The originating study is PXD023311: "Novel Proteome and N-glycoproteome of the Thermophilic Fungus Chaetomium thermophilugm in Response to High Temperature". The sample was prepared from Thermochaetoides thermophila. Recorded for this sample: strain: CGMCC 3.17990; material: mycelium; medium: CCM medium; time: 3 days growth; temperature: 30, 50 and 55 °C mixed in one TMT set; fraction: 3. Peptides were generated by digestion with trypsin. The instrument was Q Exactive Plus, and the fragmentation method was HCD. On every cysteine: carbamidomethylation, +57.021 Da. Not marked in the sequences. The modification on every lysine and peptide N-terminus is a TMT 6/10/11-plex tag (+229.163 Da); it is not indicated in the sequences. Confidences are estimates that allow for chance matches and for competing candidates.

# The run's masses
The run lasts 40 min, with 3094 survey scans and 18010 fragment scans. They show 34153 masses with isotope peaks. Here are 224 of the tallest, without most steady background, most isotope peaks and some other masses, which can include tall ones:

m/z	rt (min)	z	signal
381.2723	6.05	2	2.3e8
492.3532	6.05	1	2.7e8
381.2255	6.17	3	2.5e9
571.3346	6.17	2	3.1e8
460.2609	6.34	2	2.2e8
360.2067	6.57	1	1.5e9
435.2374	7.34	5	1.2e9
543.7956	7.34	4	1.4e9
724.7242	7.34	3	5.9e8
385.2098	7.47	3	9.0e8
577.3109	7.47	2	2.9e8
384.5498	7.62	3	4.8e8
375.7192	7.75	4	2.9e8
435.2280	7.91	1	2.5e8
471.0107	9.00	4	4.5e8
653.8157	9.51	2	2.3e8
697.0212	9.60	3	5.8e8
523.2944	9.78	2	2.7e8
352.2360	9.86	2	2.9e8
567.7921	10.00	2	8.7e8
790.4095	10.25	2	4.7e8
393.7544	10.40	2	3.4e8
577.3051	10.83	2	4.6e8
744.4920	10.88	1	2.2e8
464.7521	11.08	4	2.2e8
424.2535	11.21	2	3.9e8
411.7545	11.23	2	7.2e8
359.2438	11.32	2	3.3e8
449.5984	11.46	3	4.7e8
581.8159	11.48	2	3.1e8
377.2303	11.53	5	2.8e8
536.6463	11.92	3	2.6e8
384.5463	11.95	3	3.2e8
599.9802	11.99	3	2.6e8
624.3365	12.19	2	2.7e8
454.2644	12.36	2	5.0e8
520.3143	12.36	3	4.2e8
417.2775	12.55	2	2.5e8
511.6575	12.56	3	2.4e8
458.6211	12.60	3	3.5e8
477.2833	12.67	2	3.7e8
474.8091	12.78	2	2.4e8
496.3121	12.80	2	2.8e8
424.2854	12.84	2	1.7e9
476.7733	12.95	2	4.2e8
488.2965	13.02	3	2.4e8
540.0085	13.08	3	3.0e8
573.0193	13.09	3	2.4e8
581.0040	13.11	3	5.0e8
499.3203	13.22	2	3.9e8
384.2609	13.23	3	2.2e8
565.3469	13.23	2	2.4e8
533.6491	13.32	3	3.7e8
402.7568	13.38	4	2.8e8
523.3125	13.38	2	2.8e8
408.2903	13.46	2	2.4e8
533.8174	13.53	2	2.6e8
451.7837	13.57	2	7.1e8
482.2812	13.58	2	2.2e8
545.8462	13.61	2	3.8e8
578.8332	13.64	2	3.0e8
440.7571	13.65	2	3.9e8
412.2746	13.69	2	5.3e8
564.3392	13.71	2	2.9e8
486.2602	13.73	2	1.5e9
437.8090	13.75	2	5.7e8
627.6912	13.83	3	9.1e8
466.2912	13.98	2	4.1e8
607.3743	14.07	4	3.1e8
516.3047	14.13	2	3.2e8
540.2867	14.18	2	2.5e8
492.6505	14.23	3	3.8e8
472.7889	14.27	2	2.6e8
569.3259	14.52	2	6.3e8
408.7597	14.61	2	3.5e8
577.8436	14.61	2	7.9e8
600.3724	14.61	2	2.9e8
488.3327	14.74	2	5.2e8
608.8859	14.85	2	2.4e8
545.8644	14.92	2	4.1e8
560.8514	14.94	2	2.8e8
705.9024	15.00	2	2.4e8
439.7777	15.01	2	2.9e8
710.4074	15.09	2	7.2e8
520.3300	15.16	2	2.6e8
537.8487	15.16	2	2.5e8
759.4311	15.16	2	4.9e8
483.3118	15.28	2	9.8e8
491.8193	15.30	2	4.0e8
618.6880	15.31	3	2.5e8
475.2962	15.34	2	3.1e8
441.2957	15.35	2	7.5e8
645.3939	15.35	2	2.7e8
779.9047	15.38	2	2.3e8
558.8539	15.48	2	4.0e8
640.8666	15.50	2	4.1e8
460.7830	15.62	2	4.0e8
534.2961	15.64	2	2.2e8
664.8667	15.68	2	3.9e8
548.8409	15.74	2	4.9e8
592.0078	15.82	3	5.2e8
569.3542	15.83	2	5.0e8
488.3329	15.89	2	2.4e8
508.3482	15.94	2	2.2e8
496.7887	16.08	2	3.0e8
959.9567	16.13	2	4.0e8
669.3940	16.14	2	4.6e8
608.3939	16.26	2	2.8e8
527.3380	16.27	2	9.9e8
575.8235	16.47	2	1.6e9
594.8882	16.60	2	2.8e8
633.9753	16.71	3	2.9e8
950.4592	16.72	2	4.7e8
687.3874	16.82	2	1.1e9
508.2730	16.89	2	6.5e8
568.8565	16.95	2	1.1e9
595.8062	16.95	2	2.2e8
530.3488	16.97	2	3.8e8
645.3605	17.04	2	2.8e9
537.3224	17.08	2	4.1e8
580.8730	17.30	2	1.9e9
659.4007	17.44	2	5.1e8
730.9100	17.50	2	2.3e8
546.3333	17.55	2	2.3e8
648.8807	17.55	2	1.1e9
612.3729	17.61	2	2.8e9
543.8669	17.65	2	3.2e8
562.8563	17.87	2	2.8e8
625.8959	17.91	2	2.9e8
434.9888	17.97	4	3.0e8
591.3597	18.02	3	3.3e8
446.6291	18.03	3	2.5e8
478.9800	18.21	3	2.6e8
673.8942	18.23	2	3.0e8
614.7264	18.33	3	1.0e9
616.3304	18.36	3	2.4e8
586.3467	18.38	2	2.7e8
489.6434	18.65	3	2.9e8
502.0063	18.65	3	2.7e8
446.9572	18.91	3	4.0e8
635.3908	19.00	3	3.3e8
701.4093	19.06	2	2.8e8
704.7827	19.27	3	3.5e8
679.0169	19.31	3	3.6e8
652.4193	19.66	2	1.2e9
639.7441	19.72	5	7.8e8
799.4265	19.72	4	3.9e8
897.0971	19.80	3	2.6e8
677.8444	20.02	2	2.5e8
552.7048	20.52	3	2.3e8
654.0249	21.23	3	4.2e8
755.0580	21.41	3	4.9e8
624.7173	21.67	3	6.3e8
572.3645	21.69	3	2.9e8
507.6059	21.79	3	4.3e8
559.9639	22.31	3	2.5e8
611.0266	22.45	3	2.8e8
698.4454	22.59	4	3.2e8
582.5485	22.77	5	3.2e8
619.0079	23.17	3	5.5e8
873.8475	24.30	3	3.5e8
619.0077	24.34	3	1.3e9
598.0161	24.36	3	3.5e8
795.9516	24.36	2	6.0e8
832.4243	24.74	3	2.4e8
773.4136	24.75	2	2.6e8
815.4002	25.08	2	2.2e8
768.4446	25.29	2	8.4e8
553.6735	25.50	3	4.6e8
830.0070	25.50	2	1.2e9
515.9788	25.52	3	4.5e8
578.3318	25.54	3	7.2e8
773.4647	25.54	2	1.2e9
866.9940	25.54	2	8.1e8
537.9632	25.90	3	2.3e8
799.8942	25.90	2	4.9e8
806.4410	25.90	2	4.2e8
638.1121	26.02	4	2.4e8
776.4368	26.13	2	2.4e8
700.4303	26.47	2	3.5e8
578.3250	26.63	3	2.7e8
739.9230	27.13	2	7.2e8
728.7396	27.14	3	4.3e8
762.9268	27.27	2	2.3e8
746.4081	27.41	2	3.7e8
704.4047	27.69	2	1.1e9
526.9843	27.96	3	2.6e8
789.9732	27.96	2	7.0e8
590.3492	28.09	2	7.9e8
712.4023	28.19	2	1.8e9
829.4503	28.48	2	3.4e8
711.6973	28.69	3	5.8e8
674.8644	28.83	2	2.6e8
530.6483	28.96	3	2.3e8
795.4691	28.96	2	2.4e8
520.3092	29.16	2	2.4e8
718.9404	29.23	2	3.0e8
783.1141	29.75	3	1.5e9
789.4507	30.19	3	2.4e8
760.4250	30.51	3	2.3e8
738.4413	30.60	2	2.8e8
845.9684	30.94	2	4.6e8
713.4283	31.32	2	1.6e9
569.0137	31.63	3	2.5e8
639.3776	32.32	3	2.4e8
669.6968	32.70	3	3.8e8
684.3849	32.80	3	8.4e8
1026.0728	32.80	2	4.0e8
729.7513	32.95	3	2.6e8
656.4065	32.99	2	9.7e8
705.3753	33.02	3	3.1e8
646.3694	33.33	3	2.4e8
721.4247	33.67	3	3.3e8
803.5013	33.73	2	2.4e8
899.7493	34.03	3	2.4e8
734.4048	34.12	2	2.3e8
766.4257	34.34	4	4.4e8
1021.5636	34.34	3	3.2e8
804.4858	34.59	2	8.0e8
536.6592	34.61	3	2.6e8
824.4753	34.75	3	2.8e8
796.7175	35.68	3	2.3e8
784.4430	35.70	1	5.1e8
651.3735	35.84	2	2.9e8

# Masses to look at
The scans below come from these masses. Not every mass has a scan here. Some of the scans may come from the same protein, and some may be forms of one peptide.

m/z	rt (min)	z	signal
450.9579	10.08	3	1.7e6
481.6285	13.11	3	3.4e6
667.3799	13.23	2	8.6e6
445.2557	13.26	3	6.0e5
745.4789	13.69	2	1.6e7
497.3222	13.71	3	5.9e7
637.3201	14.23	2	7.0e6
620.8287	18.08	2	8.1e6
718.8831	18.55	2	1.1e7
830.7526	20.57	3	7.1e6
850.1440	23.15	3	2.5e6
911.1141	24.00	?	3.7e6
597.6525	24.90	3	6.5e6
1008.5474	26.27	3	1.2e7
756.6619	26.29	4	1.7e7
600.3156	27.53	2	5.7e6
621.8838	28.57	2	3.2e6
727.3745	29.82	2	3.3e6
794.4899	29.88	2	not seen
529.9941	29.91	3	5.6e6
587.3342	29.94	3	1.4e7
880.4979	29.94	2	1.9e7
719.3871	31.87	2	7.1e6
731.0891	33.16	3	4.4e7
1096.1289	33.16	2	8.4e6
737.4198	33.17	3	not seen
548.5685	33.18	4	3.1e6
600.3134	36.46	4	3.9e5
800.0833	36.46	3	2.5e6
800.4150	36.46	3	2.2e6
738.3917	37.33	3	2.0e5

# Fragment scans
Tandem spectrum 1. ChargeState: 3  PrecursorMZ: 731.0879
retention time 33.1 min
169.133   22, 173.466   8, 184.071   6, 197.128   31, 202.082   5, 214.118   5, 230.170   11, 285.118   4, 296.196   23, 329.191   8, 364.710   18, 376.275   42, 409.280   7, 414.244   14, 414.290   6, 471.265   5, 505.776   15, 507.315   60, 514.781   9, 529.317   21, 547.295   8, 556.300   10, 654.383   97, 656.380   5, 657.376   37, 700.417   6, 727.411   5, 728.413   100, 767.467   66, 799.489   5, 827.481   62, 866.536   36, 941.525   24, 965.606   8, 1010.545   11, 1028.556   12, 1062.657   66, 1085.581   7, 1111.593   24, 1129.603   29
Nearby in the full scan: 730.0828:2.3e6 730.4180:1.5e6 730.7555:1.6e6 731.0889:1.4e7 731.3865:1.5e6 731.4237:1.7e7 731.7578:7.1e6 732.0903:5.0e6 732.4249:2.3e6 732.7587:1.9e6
Sequence: AIDQAVNSTPVVLFMK
How sure: 0.99
Lower-ranked matches: none
Source protein: Monothiol glutaredoxin-5, mitochondrial (CTHT_0061790, G0SFE8, Chaetomium thermophilum)
Peak annotations: 169.133: internal PV-28, 184.071: internal NS-18, 197.128: internal PV, 202.082: internal NS, 214.118: internal VN, 230.170: tag ion, 296.196: internal PVV, 376.275: y1, 409.280: internal PVVL, 414.290: b2, 507.315: y2, 529.317: b3, 654.383: y3, 657.376: b4, 700.417: a5, 728.413: b5, 767.467: y4, 799.489: a6, 827.481: b6, 866.536: y5, 941.525: b7, 965.606: y6, 1010.545: b8-18, 1028.556: b8, 1062.657: y7, 1111.593: b9-18, 1129.603: b9

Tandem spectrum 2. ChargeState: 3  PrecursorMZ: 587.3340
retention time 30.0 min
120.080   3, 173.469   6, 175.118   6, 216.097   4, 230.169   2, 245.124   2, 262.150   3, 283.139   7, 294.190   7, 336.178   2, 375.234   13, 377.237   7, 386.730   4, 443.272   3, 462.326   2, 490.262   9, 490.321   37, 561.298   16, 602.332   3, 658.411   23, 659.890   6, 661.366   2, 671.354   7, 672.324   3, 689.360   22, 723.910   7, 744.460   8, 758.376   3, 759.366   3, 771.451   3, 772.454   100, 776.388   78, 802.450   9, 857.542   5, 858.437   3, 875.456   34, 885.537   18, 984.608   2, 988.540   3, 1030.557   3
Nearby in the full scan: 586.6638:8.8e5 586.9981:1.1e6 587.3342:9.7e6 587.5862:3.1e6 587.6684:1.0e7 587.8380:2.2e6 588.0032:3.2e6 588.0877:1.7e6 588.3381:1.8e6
Sequence: FLPANIVSQADLSR
How sure: 0.99
Lower-ranked matches: none
Source protein: 60S ribosomal protein L4-like protein (CTHT_0061540, G0SFC3, Chaetomium thermophilum)
Peak annotations: 120.080: immonium F, 175.118: y1, 216.097: internal SQ, 230.169: tag ion, 245.124: y2-17, 262.150: y2, 283.139: internal PAN, 336.178: y6-18(2+), 375.234: y3, 377.237: b1, 462.326: a2, 490.262: y4, 490.321: b2, 561.298: y5, 658.411: b4, 672.324: y6-17, 689.360: y6, 744.460: a5, 758.376: y7-18, 759.366: y7-17, 772.454: b5, 776.388: y7, 857.542: a6, 858.437: y8-17, 875.456: y8, 885.537: b6, 984.608: b7, 988.540: y9

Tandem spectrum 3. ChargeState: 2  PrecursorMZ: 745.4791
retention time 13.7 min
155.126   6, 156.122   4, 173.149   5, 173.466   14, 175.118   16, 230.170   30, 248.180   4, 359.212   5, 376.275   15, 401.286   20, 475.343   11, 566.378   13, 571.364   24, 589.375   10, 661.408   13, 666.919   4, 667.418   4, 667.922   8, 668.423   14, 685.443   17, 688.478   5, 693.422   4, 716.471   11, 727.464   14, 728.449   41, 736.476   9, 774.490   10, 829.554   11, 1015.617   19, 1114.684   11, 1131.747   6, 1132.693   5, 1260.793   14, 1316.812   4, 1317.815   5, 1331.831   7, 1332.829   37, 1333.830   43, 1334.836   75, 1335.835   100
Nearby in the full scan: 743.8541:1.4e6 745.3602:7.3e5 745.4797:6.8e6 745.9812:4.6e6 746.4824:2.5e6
Sequence: EKLGEVK
How sure: 0.99
Lower-ranked matches: none
Source protein: 60S ribosomal protein L4-like protein (CTHT_0061540, G0SFC3, Chaetomium thermophilum)
Peak annotations: 230.170: tag ion, 359.212: b1, 376.275: y1, 475.343: y2, 566.378: y6(2+), 661.408: y4, 688.478: a2, 716.471: b2, 736.476: precursor-18(2+), 774.490: y5, 829.554: b3, 1015.617: b5, 1114.684: b6, 1131.747: y6

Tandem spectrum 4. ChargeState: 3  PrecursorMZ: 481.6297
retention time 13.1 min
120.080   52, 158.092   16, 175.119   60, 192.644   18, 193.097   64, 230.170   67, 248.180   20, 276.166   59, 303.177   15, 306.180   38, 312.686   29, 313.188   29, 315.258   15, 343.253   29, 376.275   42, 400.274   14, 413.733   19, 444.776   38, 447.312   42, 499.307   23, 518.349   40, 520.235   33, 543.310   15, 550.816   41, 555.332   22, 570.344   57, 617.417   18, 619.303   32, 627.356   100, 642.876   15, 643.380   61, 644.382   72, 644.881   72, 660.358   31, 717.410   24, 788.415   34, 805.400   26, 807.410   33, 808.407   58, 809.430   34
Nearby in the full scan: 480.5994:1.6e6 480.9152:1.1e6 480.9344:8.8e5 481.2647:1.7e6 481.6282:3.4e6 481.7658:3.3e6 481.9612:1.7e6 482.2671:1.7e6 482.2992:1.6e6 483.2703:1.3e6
Sequence: IPDRDVAAK
How sure: 0.99
Lower-ranked matches: none
Source protein: 6-phosphofructo-2-kinase 1-like protein (CTHT_0008350, G0S011, Chaetomium thermophilum)
Peak annotations: 230.170: tag ion, 315.258: a1, 343.253: b1, 376.275: y1, 413.733: b5(2+), 444.776: y6(2+), 447.312: y2, 518.349: y3, 550.816: y8(2+), 555.332: b3, 617.417: y4, 809.430: b5-17

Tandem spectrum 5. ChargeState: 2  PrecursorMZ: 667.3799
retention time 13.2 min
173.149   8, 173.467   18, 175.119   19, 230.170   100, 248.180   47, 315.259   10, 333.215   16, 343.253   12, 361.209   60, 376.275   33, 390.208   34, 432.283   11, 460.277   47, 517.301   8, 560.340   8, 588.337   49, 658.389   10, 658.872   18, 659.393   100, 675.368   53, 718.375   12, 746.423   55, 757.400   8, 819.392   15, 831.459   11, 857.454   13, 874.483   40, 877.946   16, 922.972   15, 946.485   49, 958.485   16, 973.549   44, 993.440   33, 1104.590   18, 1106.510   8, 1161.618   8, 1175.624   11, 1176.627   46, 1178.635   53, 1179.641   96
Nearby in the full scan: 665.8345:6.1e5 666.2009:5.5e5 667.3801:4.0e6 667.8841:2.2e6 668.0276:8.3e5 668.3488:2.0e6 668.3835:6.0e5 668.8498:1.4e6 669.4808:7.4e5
Sequence: MVQSPGEK
How sure: 0.99
Lower-ranked matches: none
Source protein: Inosine/uridine-preferring nucleoside hydrolase domain-containing protein (CTHT_0060110, G0SEY2, Chaetomium thermophilum)
Peak annotations: 230.170: tag ion, 333.215: a1, 361.209: b1, 376.275: y1, 432.283: a2, 460.277: b2, 560.340: a3, 588.337: b3, 658.872: precursor-17(2+), 659.393: y4, 675.368: b4, 746.423: y5, 857.454: y6-17, 874.483: y6, 958.485: b7, 973.549: y7

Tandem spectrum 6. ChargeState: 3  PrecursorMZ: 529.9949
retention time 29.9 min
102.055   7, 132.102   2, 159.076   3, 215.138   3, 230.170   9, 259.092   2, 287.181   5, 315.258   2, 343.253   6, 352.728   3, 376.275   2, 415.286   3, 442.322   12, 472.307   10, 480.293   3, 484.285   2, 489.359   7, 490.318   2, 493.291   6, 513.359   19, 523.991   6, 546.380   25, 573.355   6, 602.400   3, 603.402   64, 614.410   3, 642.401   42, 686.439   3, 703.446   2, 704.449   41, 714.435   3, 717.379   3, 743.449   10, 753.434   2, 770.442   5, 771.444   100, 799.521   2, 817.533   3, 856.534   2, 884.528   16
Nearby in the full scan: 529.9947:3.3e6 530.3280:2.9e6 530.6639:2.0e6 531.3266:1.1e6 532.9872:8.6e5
Sequence: IVAEELTGGKL
How sure: 0.99
Lower-ranked matches: none
Source protein: Uncharacterized protein (CTHT_0055110, G0SBX2, Chaetomium thermophilum)
Peak annotations: 102.055: immonium E, 132.102: y1, 159.076: internal TG, 215.138: internal LT, 230.170: tag ion, 259.092: internal EE, 315.258: a1, 343.253: b1, 352.728: y5(2+), 415.286: internal GK, 442.322: b2, 472.307: internal GGK, 489.359: y2, 513.359: b3, 523.991: precursor-18(3+), 546.380: y3, 573.355: internal TGGK, 603.402: y4, 614.410: a4, 642.401: b4, 686.439: y5-18, 704.449: y5, 743.449: a5, 753.434: b5-18, 771.444: b5, 799.521: y6-18, 817.533: y6, 856.534: a6, 884.528: b6

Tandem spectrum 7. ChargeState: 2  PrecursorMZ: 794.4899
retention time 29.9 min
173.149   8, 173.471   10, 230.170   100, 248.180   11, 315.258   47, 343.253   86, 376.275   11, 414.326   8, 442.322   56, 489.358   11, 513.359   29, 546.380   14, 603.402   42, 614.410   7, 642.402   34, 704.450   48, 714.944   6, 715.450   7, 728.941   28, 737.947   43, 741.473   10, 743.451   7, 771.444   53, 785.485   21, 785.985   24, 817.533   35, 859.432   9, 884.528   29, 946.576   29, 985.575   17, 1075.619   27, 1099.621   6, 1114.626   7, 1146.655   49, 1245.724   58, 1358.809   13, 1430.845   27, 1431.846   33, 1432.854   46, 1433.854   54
Same neutral mass as scan 6, at another charge and at about the same time. Recurring here: scan 6's b4, b5, b6, y2, y3, y4, y5 and y6.
Sequence: IVAEELTGGKL
How sure: 0.99
Lower-ranked matches: none
Source protein: Uncharacterized protein (CTHT_0055110, G0SBX2, Chaetomium thermophilum)
Peak annotations: 230.170: tag ion, 315.258: a1, 343.253: b1, 414.326: a2, 442.322: b2, 489.358: y2, 513.359: b3, 546.380: y3, 603.402: y4, 614.410: a4, 642.402: b4, 704.450: y5, 728.941: b10(2+), 743.451: a5, 771.444: b5, 785.485: precursor-18(2+), 785.985: precursor-18(2+) M+1, 817.533: y6, 884.528: b6, 946.576: y7, 985.575: b7, 1075.619: y8, 1099.621: b9, 1146.655: y9, 1245.724: y10

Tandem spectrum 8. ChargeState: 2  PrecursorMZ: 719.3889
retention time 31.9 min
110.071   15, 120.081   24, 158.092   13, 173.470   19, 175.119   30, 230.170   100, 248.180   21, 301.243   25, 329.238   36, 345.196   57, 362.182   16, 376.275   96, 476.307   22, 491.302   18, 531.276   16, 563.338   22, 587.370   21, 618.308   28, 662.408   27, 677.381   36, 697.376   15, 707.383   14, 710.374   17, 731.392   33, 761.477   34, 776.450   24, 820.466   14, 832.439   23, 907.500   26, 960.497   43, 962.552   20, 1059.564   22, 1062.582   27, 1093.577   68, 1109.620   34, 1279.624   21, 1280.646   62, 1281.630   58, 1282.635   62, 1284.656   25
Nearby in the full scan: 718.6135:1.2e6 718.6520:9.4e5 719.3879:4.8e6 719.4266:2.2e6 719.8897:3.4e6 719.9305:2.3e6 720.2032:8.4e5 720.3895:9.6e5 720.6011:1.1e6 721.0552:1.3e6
Sequence: DWSLTQVFGR
How sure: 0.99
Lower-ranked matches: none
Source protein: Uncharacterized protein (CTHT_0064380, G0SEN5, Chaetomium thermophilum)
Peak annotations: 120.081: immonium F, 158.092: y1-17, 175.119: y1, 230.170: tag ion, 345.196: b1, 362.182: y3-17, 531.276: b2, 618.308: b3, 707.383: y6, 731.392: b4, 820.466: y7, 832.439: b5, 907.500: y8, 960.497: b6, 1059.564: b7, 1093.577: y9

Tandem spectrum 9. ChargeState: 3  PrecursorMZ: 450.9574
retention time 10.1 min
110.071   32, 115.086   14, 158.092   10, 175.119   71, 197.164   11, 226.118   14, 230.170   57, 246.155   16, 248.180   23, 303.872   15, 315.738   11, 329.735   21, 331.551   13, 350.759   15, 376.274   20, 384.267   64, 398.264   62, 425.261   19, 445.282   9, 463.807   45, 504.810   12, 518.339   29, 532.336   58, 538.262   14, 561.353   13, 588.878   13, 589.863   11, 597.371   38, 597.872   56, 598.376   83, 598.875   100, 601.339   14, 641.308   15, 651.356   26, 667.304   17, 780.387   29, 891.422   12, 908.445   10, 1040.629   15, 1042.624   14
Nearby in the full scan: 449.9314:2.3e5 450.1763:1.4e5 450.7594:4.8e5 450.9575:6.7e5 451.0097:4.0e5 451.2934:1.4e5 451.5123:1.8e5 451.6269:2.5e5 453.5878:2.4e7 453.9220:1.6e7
Sequence: LKPEHLR
How sure: 0.80
Lower-ranked matches: IKPEHIR (prob. 0.20)
Source protein: DNA-directed RNA polymerase subunit beta (CTHT_0002080, G0RZ86, Chaetomium thermophilum)
Peak annotations for the leading candidate: 110.071: immonium H, 158.092: y1-17, 175.119: y1, 230.170: tag ion, 350.759: b2(2+), 425.261: y3, 445.282: precursor-17(3+), 463.807: b4(2+), 504.810: y6(2+), 532.336: b5(2+), 588.878: b6(2+), 651.356: y5

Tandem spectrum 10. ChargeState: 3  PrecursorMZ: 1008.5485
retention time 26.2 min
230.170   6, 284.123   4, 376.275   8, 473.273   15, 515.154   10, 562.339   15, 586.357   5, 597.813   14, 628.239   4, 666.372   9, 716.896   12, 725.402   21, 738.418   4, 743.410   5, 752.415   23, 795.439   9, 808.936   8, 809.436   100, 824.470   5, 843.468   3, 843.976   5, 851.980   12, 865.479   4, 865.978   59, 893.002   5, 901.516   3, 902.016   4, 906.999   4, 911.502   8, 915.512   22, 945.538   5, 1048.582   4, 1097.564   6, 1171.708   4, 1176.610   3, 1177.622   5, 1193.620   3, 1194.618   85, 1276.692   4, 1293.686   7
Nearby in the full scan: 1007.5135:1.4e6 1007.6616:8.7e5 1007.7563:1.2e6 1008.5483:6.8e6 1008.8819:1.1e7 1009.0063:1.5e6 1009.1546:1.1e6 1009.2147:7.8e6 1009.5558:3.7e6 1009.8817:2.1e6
Sequence: GGKEDLLCTANLVPGESVYGEK
How sure: 0.99
Lower-ranked matches: none
Source protein: rRNA 2'-O-methyltransferase fibrillarin (CTHT_0067980, G0SGY2, Chaetomium thermophilum)
Peak annotations: 230.170: tag ion, 284.123: internal PGE, 376.275: y1, 473.273: b5(2+), 562.339: y3, 586.357: b7(2+), 597.813: y9(2+), 666.372: b8(2+), 716.896: b9(2+), 725.402: y4, 743.410: b10-18(2+), 752.415: b10(2+), 809.436: b11(2+), 824.470: y5, 865.978: b12(2+), 906.999: b13-17(2+), 911.502: y6, 915.512: b13(2+), 945.538: b5, 1097.564: y8, 1171.708: b7, 1176.610: y9-18, 1194.618: y9, 1293.686: y10

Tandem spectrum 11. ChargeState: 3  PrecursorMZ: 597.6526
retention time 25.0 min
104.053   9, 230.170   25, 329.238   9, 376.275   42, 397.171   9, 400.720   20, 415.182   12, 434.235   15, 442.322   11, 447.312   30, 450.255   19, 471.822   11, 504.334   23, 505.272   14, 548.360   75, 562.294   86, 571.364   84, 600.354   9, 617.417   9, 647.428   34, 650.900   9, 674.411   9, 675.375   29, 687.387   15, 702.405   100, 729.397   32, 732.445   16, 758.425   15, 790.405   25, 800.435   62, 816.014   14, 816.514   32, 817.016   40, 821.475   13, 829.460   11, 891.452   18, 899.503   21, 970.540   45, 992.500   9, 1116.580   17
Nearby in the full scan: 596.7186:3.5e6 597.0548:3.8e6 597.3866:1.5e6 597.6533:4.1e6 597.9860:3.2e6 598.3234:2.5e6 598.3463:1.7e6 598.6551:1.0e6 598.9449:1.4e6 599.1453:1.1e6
Sequence: VLEMPTTDLGASATR
How sure: 0.99
Lower-ranked matches: none
Source protein: serine--tRNA ligase (CTHT_0007410, G0RYP4, Chaetomium thermophilum)
Peak annotations: 104.053: immonium M, 230.170: tag ion, 329.238: b1, 415.182: internal PTTD, 434.235: y4, 442.322: b2, 505.272: y5, 562.294: y6, 571.364: b3, 674.411: a4, 675.375: y7, 702.405: b4, 790.405: y8, 891.452: y9, 992.500: y10, 1116.580: b8

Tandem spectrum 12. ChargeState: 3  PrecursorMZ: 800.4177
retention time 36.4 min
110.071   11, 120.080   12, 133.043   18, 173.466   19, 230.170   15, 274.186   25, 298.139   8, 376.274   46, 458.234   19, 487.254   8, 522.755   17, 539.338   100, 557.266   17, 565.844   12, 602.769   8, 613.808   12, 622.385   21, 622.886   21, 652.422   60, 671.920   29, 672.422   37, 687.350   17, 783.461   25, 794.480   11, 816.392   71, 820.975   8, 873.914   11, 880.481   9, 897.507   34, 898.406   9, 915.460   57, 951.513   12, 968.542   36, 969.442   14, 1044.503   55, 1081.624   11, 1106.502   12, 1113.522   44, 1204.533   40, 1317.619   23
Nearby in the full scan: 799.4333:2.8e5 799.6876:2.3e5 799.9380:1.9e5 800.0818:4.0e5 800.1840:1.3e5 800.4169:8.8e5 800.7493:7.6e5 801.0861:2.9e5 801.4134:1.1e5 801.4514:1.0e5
Sequence: IDNDEVECLLANMIYK selected as M+1
How sure: 0.99
Lower-ranked matches: none
Source protein: Protein CSN12 homolog (CTHT_0056910, G0SCE3, Chaetomium thermophilum)
Peak annotations: 133.043: immonium C(cam), 230.170: tag ion, 376.274: y1, 539.338: y2, 652.422: y3, 687.350: b4, 783.461: y4, 816.392: b5, 880.481: y5-17, 897.507: y5, 915.460: b6, 951.513: y6-17, 968.542: y6, 1044.503: b7, 1081.624: y7, 1204.533: b8, 1317.619: b9

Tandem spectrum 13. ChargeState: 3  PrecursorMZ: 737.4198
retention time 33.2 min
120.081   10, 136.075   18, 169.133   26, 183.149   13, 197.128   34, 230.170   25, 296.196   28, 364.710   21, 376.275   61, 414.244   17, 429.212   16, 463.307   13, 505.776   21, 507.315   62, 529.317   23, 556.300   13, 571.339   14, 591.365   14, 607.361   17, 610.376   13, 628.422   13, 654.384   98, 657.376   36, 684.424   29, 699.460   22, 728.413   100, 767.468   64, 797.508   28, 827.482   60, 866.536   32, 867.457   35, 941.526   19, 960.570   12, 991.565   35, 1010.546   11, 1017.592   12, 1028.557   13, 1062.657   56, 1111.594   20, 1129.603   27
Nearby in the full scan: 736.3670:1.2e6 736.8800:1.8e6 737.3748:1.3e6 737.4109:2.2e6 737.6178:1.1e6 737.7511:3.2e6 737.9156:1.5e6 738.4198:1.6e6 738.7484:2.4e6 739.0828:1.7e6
Sequence: AIDQAVNSTP(+15.99)VVLFMK selected as M+3
How sure: 0.99
Lower-ranked matches: none
Source protein: Monothiol glutaredoxin-5, mitochondrial (CTHT_0061790, G0SFE8, Chaetomium thermophilum)
Peak annotations: 120.081: immonium F, 230.170: tag ion, 376.275: y1, 507.315: y2, 529.317: b3, 654.384: y3, 657.376: b4, 728.413: b5, 767.468: y4, 827.482: b6, 866.536: y5, 941.526: b7, 1010.546: b8-18, 1028.557: b8, 1111.594: b9-18, 1129.603: b9

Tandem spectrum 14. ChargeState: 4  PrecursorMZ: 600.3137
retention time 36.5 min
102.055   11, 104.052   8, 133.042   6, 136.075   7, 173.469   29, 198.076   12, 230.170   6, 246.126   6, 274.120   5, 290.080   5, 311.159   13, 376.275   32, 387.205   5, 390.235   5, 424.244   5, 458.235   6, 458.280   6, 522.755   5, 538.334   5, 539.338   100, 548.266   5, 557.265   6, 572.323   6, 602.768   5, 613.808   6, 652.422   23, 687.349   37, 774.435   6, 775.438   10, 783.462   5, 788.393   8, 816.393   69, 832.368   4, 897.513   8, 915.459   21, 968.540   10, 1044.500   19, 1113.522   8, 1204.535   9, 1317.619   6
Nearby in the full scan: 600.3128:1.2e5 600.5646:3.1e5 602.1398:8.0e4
Sequence: IDNDEVECLLANMIYK
How sure: 0.99
Lower-ranked matches: none
Source protein: Protein CSN12 homolog (CTHT_0056910, G0SCE3, Chaetomium thermophilum)
Peak annotations: 102.055: immonium E, 104.052: immonium M, 133.042: immonium C(cam), 136.075: immonium Y, 230.170: tag ion, 246.126: internal CL-28, 274.120: internal CL, 290.080: internal EC, 376.275: y1, 387.205: internal CLL, 458.280: b2, 539.338: y2, 572.323: b3, 652.422: y3, 687.349: b4, 783.462: y4, 788.393: a5, 816.393: b5, 915.459: b6, 968.540: y6, 1044.500: b7, 1204.535: b8, 1317.619: b9

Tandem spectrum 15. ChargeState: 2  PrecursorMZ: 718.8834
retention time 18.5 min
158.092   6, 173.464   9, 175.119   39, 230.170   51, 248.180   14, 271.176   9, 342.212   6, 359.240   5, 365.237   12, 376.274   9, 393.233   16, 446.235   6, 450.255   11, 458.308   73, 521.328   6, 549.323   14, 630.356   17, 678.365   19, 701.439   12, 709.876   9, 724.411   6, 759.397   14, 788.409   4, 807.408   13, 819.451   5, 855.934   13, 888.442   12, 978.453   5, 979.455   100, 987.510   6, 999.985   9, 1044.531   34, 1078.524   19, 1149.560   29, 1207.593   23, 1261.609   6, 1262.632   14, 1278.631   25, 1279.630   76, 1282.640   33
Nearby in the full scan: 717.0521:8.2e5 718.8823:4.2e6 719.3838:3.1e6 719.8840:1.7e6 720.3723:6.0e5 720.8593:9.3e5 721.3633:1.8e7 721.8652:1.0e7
Sequence: YGVEEGDVALR
How sure: 0.99
Lower-ranked matches: none
Source protein: Alpha-keto ester reductase-like protein (CTHT_0006030, G0RYA8, Chaetomium thermophilum)
Peak annotations: 158.092: y1-17, 175.119: y1, 230.170: tag ion, 271.176: y2-17, 342.212: y3-17, 359.240: y3, 365.237: a1, 393.233: b1, 450.255: b2, 458.308: y4, 521.328: a3, 549.323: b3, 630.356: y6, 678.365: b4, 709.876: precursor-18(2+), 759.397: y7, 807.408: b5, 888.442: y8, 979.455: b7, 987.510: y9, 1044.531: y10, 1078.524: b8, 1149.560: b9

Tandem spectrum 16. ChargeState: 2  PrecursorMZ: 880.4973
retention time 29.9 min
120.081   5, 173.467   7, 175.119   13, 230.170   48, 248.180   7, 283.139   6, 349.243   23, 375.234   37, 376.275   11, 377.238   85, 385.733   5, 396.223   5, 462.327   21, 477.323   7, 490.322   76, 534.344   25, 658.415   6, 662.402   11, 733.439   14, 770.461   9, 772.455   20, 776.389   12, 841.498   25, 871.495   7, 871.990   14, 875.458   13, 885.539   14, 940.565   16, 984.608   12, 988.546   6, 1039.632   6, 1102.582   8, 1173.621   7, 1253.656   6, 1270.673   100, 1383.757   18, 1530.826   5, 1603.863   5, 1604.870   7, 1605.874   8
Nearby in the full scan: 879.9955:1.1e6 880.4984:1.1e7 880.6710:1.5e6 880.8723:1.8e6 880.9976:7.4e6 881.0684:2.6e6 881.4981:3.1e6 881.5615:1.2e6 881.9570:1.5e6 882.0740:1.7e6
The same neutral mass as scan 2, in a different charge state and at about the same time. Recurring here: scan 2's b5, b6, b7, y1, y3, y7, y8 and y9.
Sequence: FLPANIVSQADLSR
How sure: 0.99
Lower-ranked matches: none
Source protein: 60S ribosomal protein L4-like protein (CTHT_0061540, G0SFC3, Chaetomium thermophilum)
Peak annotations: 120.081: immonium F, 175.119: y1, 230.170: tag ion, 283.139: internal PAN, 349.243: a1, 375.234: y3, 377.238: b1, 396.223: internal LPAN, 462.327: a2, 490.322: b2, 658.415: b4, 772.455: b5, 776.389: y7, 871.495: precursor-18(2+), 871.990: precursor-17(2+), 875.458: y8, 885.539: b6, 984.608: b7, 988.546: y9, 1102.582: y10, 1173.621: y11, 1253.656: y12-17, 1270.673: y12, 1383.757: y13

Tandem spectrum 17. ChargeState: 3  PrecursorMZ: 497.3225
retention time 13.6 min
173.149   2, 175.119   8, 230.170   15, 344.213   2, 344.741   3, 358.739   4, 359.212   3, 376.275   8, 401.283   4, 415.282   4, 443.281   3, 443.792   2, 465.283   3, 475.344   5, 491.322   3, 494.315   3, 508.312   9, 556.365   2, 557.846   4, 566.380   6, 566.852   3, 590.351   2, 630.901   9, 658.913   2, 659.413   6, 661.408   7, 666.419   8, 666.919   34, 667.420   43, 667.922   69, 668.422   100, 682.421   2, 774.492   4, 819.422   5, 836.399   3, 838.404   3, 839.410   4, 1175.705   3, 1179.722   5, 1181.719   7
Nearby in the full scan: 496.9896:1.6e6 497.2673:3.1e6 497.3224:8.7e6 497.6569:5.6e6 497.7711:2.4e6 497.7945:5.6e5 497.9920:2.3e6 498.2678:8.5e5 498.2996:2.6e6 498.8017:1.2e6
Same neutral mass as scan 3, at another charge and at about the same time. Recurring here: that scan's b1, y1, y2, y4, y5 and y6(2+).
Sequence: EKLGEVK
How sure: 0.90
Lower-ranked matches: none
Source protein: 60S ribosomal protein L4-like protein (CTHT_0061540, G0SFC3, Chaetomium thermophilum)
Peak annotations: 230.170: tag ion, 358.739: b2(2+), 359.212: b1, 376.275: y1, 415.282: b3(2+), 443.792: b4(2+), 475.344: y2, 491.322: precursor-18(3+), 508.312: b5(2+), 557.846: b6(2+), 566.380: y6(2+), 661.408: y4, 774.492: y5

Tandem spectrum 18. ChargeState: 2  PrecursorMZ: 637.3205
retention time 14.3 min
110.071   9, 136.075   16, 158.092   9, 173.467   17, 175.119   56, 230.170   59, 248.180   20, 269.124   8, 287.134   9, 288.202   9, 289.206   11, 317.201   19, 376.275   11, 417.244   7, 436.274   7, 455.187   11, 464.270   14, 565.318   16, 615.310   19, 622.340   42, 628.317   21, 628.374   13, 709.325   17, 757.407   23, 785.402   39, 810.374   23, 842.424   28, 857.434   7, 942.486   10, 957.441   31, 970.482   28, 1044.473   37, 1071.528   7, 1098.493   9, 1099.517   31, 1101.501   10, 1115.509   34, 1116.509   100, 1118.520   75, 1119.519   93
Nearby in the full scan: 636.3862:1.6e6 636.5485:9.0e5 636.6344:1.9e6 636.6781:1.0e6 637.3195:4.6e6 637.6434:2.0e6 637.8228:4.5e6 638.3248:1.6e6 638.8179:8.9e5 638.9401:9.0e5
Sequence: SFTGYGQER
How sure: 0.99
Lower-ranked matches: none
Source protein: Uncharacterized protein (CTHT_0064380, G0SEN5, Chaetomium thermophilum)
Peak annotations: 136.075: immonium Y, 158.092: y1-17, 175.119: y1, 230.170: tag ion, 287.134: y2-17, 289.206: a1, 317.201: b1, 436.274: a2, 464.270: b2, 565.318: b3, 622.340: b4, 628.317: precursor-18(2+), 709.325: y6, 757.407: a5, 785.402: b5, 810.374: y7, 842.424: b6, 942.486: a7, 957.441: y8, 970.482: b7, 1071.528: a8, 1099.517: b8

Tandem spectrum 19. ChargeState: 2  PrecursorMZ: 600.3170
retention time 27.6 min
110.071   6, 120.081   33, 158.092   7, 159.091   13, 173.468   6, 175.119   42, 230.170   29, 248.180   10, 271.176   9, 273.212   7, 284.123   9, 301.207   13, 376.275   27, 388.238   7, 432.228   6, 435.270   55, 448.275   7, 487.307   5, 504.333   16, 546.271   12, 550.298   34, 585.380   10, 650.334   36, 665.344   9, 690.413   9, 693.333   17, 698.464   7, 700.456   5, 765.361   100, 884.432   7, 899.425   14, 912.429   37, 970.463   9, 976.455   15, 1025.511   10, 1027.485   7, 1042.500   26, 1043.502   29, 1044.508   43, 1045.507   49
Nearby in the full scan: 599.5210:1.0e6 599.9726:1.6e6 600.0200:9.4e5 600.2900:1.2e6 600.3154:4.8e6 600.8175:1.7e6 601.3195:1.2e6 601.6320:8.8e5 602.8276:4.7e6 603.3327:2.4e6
Sequence: ASFDDFLR
How sure: 0.99
Lower-ranked matches: none
Source protein: DNA-directed RNA polymerase subunit beta (CTHT_0002080, G0RZ86, Chaetomium thermophilum)
Peak annotations: 120.081: immonium F, 158.092: y1-17, 175.119: y1, 230.170: tag ion, 271.176: y2-17, 273.212: a1, 301.207: b1, 388.238: b2, 435.270: y3, 550.298: y4, 650.334: b4, 765.361: b5, 884.432: a6, 899.425: y7, 912.429: b6, 1025.511: b7

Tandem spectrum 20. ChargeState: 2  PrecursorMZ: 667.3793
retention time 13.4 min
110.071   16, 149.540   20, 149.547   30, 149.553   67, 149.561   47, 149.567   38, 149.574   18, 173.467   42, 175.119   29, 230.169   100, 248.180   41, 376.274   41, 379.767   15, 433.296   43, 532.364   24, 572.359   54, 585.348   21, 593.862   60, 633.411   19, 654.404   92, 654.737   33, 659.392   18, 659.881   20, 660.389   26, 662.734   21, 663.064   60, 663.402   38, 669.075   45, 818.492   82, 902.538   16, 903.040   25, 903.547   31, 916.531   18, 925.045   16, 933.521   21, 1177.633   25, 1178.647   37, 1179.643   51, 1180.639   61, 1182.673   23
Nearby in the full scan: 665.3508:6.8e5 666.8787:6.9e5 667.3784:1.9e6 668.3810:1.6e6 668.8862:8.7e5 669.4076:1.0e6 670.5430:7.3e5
Sequence: MVQSPGEK
How sure: 0.90
Lower-ranked matches: none
Source protein: Inosine/uridine-preferring nucleoside hydrolase domain-containing protein (CTHT_0060110, G0SEY2, Chaetomium thermophilum)
Peak annotations: 230.169: tag ion, 376.274: y1, 659.392: y4

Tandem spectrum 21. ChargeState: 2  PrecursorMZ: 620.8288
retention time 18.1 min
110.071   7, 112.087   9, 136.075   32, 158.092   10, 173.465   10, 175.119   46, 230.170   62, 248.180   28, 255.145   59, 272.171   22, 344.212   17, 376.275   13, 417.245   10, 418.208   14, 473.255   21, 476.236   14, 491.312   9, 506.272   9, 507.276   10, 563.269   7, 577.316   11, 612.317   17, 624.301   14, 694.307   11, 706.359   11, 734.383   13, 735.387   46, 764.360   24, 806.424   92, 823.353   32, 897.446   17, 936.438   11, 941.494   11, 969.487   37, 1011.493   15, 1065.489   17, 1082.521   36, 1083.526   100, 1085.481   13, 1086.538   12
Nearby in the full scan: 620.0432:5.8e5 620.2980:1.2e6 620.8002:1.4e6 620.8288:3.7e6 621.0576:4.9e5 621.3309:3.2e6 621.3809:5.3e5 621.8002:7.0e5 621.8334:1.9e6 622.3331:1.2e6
Sequence: NYDIAYPR
How sure: 0.99
Lower-ranked matches: none
Source protein: MAPEG family protein (CTHT_0027220, G0S6X6, Chaetomium thermophilum)
Peak annotations: 112.087: immonium R-17, 136.075: immonium Y, 158.092: y1-17, 175.119: y1, 230.170: tag ion, 255.145: y2-17, 272.171: y2, 344.212: b1, 418.208: y3-17, 506.272: y4, 507.276: b2, 612.317: precursor-17(2+), 734.383: y6, 735.387: b4, 806.424: b5, 897.446: y7, 941.494: a6, 969.487: b6

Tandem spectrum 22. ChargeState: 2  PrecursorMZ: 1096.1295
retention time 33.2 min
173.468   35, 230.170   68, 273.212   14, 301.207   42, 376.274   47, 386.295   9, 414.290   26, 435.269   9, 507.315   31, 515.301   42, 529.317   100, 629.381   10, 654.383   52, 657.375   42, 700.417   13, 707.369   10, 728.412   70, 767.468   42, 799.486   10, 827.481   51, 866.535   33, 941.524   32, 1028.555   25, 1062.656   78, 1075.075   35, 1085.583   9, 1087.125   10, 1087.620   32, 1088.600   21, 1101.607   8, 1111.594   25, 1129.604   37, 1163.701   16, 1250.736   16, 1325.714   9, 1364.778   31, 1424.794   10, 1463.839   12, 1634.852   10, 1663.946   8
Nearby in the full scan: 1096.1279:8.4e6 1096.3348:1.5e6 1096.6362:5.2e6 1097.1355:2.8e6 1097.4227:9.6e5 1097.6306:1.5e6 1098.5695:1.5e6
Same neutral mass as scan 1, in a different charge state and at about the same time. Recurring here: that scan's b8, b9, y1, y2, y3, y4, y5 and y7.
Sequence: AIDQAVNSTPVVLFMK
How sure: 0.99
Lower-ranked matches: none
Source protein: Monothiol glutaredoxin-5, mitochondrial (CTHT_0061790, G0SFE8, Chaetomium thermophilum)
Peak annotations: 230.170: tag ion, 273.212: a1, 301.207: b1, 376.274: y1, 386.295: a2, 414.290: b2, 507.315: y2, 529.317: b3, 629.381: a4, 654.383: y3, 657.375: b4, 700.417: a5, 728.412: b5, 767.468: y4, 799.486: a6, 827.481: b6, 866.535: y5, 941.524: b7, 1028.555: b8, 1062.656: y7, 1087.125: precursor-18(2+), 1087.620: precursor-17(2+), 1101.607: a9, 1111.594: b9-18, 1129.604: b9, 1163.701: y8, 1250.736: y9, 1325.714: b11, 1364.778: y10, 1424.794: b12, 1463.839: y11

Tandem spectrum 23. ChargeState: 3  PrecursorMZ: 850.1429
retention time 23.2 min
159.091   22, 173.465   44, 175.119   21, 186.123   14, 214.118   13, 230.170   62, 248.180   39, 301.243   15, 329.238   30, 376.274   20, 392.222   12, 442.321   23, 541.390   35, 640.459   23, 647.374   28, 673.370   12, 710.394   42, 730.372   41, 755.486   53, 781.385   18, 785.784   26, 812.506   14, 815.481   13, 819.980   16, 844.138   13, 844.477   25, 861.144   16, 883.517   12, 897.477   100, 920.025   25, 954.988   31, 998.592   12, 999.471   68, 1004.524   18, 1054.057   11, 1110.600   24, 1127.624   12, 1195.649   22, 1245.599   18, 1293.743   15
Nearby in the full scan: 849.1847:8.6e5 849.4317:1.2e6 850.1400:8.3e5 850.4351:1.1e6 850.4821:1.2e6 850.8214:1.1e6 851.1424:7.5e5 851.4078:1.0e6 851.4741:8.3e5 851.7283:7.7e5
Sequence: VLVVN(+0.98)GWEQPKEPGGQPVR
How sure: 0.99
Lower-ranked matches: none
Source protein: Protein CSN12 homolog (CTHT_0056910, G0SCE3, Chaetomium thermophilum)
Peak annotations: 159.091: immonium W, 175.119: y1, 186.123: y3(2+), 230.170: tag ion, 301.243: a1, 329.238: b1, 442.321: b2, 541.390: b3, 640.459: b4, 647.374: y10(2+), 710.394: y7, 755.486: b5, 812.506: b6, 844.138: precursor-18(3+), 844.477: precursor-17(3+), 897.477: y14(2+), 920.025: b12(2+), 954.988: y15(2+), 998.592: b7, 1004.524: y16(2+), 1054.057: y17(2+), 1110.600: y18(2+), 1127.624: b8, 1293.743: y10

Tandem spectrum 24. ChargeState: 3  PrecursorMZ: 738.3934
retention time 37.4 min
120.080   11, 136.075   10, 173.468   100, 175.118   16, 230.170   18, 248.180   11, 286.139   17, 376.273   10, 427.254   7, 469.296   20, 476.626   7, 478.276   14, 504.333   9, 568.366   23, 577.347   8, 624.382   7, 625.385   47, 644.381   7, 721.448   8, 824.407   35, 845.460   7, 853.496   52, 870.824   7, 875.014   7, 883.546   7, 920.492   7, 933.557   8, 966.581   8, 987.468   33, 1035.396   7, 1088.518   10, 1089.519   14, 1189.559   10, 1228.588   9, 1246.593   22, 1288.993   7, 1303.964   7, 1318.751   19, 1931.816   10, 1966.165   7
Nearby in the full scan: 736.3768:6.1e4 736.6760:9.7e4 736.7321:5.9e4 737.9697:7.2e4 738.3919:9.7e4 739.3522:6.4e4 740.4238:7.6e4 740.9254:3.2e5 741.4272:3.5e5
Sequence: unidentified
Several fragments fit a peptide of similar m/z: APAVGIDLGTTYSCVGVFR (3+), giving 175.118: y1, 469.296: b3, 478.276: y4, 568.366: b4, 577.347: y5, 625.385: b5, 824.407: y7, 853.496: b7, 966.581: b8, 987.468: y8, 1088.518: y9, 1189.559: y10, 1246.593: y11

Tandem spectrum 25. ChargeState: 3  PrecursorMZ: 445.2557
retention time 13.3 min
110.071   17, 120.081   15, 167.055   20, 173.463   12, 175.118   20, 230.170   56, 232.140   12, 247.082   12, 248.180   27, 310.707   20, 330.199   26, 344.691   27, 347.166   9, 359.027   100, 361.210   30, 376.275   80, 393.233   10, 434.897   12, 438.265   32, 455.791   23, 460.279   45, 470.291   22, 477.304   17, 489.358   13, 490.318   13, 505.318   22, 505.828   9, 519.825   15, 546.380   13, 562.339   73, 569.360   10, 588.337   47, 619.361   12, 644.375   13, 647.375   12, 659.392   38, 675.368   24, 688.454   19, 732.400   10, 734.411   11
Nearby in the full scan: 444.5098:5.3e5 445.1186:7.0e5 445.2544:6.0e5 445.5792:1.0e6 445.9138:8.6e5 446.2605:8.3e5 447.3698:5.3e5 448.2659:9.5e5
Same neutral mass as scan 5, at another charge and at about the same time. Recurring here: scan 5's b1, b2, b3, b4, y1 and y4.
Sequence: MVQSPGEK
How sure: 0.99
Lower-ranked matches: none
Source protein: Inosine/uridine-preferring nucleoside hydrolase domain-containing protein (CTHT_0060110, G0SEY2, Chaetomium thermophilum)
Peak annotations: 230.170: tag ion, 330.199: y4(2+), 361.210: b1, 376.275: y1, 460.279: b2, 505.318: y2, 562.339: y3, 588.337: b3, 647.375: a4, 659.392: y4, 675.368: b4

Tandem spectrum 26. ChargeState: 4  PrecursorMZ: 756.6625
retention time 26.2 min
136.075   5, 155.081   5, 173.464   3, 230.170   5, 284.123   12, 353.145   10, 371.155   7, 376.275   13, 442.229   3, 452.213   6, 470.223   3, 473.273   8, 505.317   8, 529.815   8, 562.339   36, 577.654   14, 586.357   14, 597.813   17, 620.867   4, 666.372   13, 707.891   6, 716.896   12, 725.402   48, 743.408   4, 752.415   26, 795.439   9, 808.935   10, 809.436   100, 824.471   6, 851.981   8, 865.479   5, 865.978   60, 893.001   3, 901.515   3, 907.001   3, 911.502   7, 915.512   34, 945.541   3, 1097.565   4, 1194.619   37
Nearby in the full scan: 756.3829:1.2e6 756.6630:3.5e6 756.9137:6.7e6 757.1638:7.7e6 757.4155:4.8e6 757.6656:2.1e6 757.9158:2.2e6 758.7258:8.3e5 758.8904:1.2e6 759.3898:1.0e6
Same neutral mass as scan 10, at another charge and at about the same time. Recurring here: that scan's y1, y3, y4, y5, y6, y8, y9 and y9(2+).
Sequence: GGKEDLLCTANLVPGESVYGEK
How sure: 0.99
Lower-ranked matches: none
Source protein: rRNA 2'-O-methyltransferase fibrillarin (CTHT_0067980, G0SGY2, Chaetomium thermophilum)
Peak annotations: 136.075: immonium Y, 155.081: internal PG, 230.170: tag ion, 284.123: internal PGE, 371.155: internal PGES, 376.275: y1, 470.223: internal PGESV, 473.273: b5(2+), 505.317: y2, 529.815: b6(2+), 562.339: y3, 586.357: b7(2+), 597.813: y9(2+), 666.372: b8(2+), 707.891: b9-18(2+), 716.896: b9(2+), 725.402: y4, 743.408: b10-18(2+), 752.415: b10(2+), 809.436: b11(2+), 824.471: y5, 865.978: b12(2+), 907.001: b13-17(2+), 911.502: y6, 915.512: b13(2+), 945.541: b5, 1097.565: y8, 1194.619: y9

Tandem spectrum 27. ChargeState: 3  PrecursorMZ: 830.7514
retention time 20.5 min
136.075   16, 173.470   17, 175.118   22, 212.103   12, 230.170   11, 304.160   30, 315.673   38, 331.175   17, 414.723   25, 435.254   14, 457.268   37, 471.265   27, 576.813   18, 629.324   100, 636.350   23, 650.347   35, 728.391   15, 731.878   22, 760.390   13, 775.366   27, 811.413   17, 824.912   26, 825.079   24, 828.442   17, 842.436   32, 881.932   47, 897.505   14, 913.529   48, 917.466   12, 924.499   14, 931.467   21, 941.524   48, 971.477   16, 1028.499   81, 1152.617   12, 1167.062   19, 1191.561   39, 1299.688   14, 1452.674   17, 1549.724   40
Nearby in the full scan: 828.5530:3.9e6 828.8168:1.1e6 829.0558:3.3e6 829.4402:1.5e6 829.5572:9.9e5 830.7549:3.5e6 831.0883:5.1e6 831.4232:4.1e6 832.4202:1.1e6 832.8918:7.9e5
Sequence: ERDPTIPGGFYGENVPVEER
How sure: 0.99
Lower-ranked matches: none
Source protein: Uncharacterized protein (CTHT_0040450, G0S9Z6, Chaetomium thermophilum)
Peak annotations: 136.075: immonium Y, 175.118: y1, 212.103: internal PGG, 230.170: tag ion, 304.160: y2, 315.673: b3(2+), 414.723: b5(2+), 471.265: b6(2+), 576.813: b9(2+), 629.324: y5, 650.347: b10(2+), 728.391: y6, 731.878: b11(2+), 760.390: b12(2+), 775.366: y14(2+), 811.413: b5-17, 824.912: b13(2+), 825.079: precursor-17(3+), 828.442: b5, 842.436: y7, 881.932: b14(2+), 913.529: a6, 924.499: b6-17, 931.467: b15(2+), 941.524: b6, 971.477: y8, 1028.499: y9, 1152.617: b9, 1191.561: y10, 1299.688: b10, 1452.674: y13, 1549.724: y14

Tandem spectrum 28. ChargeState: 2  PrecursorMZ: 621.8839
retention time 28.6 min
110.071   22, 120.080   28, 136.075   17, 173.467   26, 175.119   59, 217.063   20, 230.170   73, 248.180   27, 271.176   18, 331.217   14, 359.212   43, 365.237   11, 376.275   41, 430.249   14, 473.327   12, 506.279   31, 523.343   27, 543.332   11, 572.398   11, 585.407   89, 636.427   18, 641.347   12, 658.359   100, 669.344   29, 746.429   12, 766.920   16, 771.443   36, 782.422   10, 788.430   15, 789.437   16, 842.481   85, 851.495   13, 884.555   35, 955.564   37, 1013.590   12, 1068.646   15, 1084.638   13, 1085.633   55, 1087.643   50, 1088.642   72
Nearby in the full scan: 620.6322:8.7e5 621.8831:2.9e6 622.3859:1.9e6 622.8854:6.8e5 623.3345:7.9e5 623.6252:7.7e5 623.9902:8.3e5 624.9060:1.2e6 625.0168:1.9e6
Sequence: EAIDLAILR
How sure: 0.99
Lower-ranked matches: none
Source protein: Rgp1-domain-containing protein (CTHT_0013740, G0S1I7, Chaetomium thermophilum)
Peak annotations: 175.119: y1, 230.170: tag ion, 271.176: y2-17, 331.217: a1, 359.212: b1, 430.249: b2, 543.332: b3, 585.407: y5, 658.359: b4, 771.443: b5, 842.481: b6, 884.555: y8, 955.564: b7, 1068.646: b8

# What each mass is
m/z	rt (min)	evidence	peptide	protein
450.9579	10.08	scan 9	LKPEHLR (I or L uncertain)	DNA-directed RNA polymerase subunit beta (G0RZ86)
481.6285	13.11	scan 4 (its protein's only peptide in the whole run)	IPDRDVAAK	6-phosphofructo-2-kinase 1-like protein (G0S011) (rests on one peptide)
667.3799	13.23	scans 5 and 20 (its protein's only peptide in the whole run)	MVQSPGEK	Inosine/uridine-preferring nucleoside hydrolase domain-containing protein (G0SEY2) (rests on one peptide)
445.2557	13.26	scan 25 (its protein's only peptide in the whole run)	MVQSPGEK	Inosine/uridine-preferring nucleoside hydrolase domain-containing protein (G0SEY2) (rests on one peptide)
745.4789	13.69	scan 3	EKLGEVK	60S ribosomal protein L4-like protein (G0SFC3)
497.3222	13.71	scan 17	EKLGEVK	60S ribosomal protein L4-like protein (G0SFC3)
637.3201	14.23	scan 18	SFTGYGQER	Uncharacterized protein (G0SEN5)
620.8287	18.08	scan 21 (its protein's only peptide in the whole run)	NYDIAYPR	MAPEG family protein (G0S6X6) (rests on one peptide)
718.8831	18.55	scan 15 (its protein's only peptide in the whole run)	YGVEEGDVALR	Alpha-keto ester reductase-like protein (G0RYA8) (rests on one peptide)
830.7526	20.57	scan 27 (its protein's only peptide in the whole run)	ERDPTIPGGFYGENVPVEER	Uncharacterized protein (G0S9Z6) (rests on one peptide)
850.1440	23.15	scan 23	VLVVN(+0.98)GWEQPKEPGGQPVR	Protein CSN12 homolog (G0SCE3)
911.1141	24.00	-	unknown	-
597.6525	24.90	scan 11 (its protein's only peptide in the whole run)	VLEMPTTDLGASATR	serine--tRNA ligase (G0RYP4) (rests on one peptide)
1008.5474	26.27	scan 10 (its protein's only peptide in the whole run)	GGKEDLLCTANLVPGESVYGEK	rRNA 2'-O-methyltransferase fibrillarin (G0SGY2) (rests on one peptide)
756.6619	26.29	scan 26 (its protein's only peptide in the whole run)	GGKEDLLCTANLVPGESVYGEK	rRNA 2'-O-methyltransferase fibrillarin (G0SGY2) (rests on one peptide)
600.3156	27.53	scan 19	ASFDDFLR	DNA-directed RNA polymerase subunit beta (G0RZ86)
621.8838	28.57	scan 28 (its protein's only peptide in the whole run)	EAIDLAILR	Rgp1-domain-containing protein (G0S1I7) (rests on one peptide)
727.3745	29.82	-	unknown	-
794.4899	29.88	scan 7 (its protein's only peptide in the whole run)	IVAEELTGGKL	Uncharacterized protein (G0SBX2) (rests on one peptide)
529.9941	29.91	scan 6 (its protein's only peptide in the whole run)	IVAEELTGGKL	Uncharacterized protein (G0SBX2) (rests on one peptide)
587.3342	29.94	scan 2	FLPANIVSQADLSR	60S ribosomal protein L4-like protein (G0SFC3)
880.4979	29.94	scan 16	FLPANIVSQADLSR	60S ribosomal protein L4-like protein (G0SFC3)
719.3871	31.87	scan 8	DWSLTQVFGR	Uncharacterized protein (G0SEN5)
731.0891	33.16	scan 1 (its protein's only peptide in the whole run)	AIDQAVNSTPVVLFMK	Monothiol glutaredoxin-5, mitochondrial (G0SFE8) (rests on one peptide)
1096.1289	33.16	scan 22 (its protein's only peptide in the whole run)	AIDQAVNSTPVVLFMK	Monothiol glutaredoxin-5, mitochondrial (G0SFE8) (rests on one peptide)
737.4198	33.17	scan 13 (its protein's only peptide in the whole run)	AIDQAVNSTP(+15.99)VVLFMK selected as M+3	Monothiol glutaredoxin-5, mitochondrial (G0SFE8) (rests on one peptide)
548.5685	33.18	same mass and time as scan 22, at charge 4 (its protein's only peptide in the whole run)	AIDQAVNSTPVVLFMK	Monothiol glutaredoxin-5, mitochondrial (G0SFE8) (rests on one peptide)
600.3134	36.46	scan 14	IDNDEVECLLANMIYK	Protein CSN12 homolog (G0SCE3)
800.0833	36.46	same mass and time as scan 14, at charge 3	IDNDEVECLLANMIYK	Protein CSN12 homolog (G0SCE3)
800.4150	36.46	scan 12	IDNDEVECLLANMIYK selected as M+1	Protein CSN12 homolog (G0SCE3)
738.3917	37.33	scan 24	unknown	-

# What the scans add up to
- Scans 2, 3, 16 and 17: 2 peptides of 60S ribosomal protein L4-like protein (CTHT_0061540, G0SFC3, Chaetomium thermophilum). These scans cover residues 276-289 and 339-345 of its 365 residues.
- Scans 8 and 18: 2 peptides of Uncharacterized protein (CTHT_0064380, G0SEN5, Chaetomium thermophilum). These scans cover residues 309-318 and 402-410 of its 632 residues.
- Scans 9 and 19: 2 peptides of DNA-directed RNA polymerase subunit beta (CTHT_0002080, G0RZ86, Chaetomium thermophilum). These scans cover residues 627-633 and 640-647 of its 1157 residues.
- Scans 12, 14 and 23: 2 peptides of Protein CSN12 homolog (CTHT_0056910, G0SCE3, Chaetomium thermophilum). These scans cover residues 358-376 and 397-412 of its 439 residues.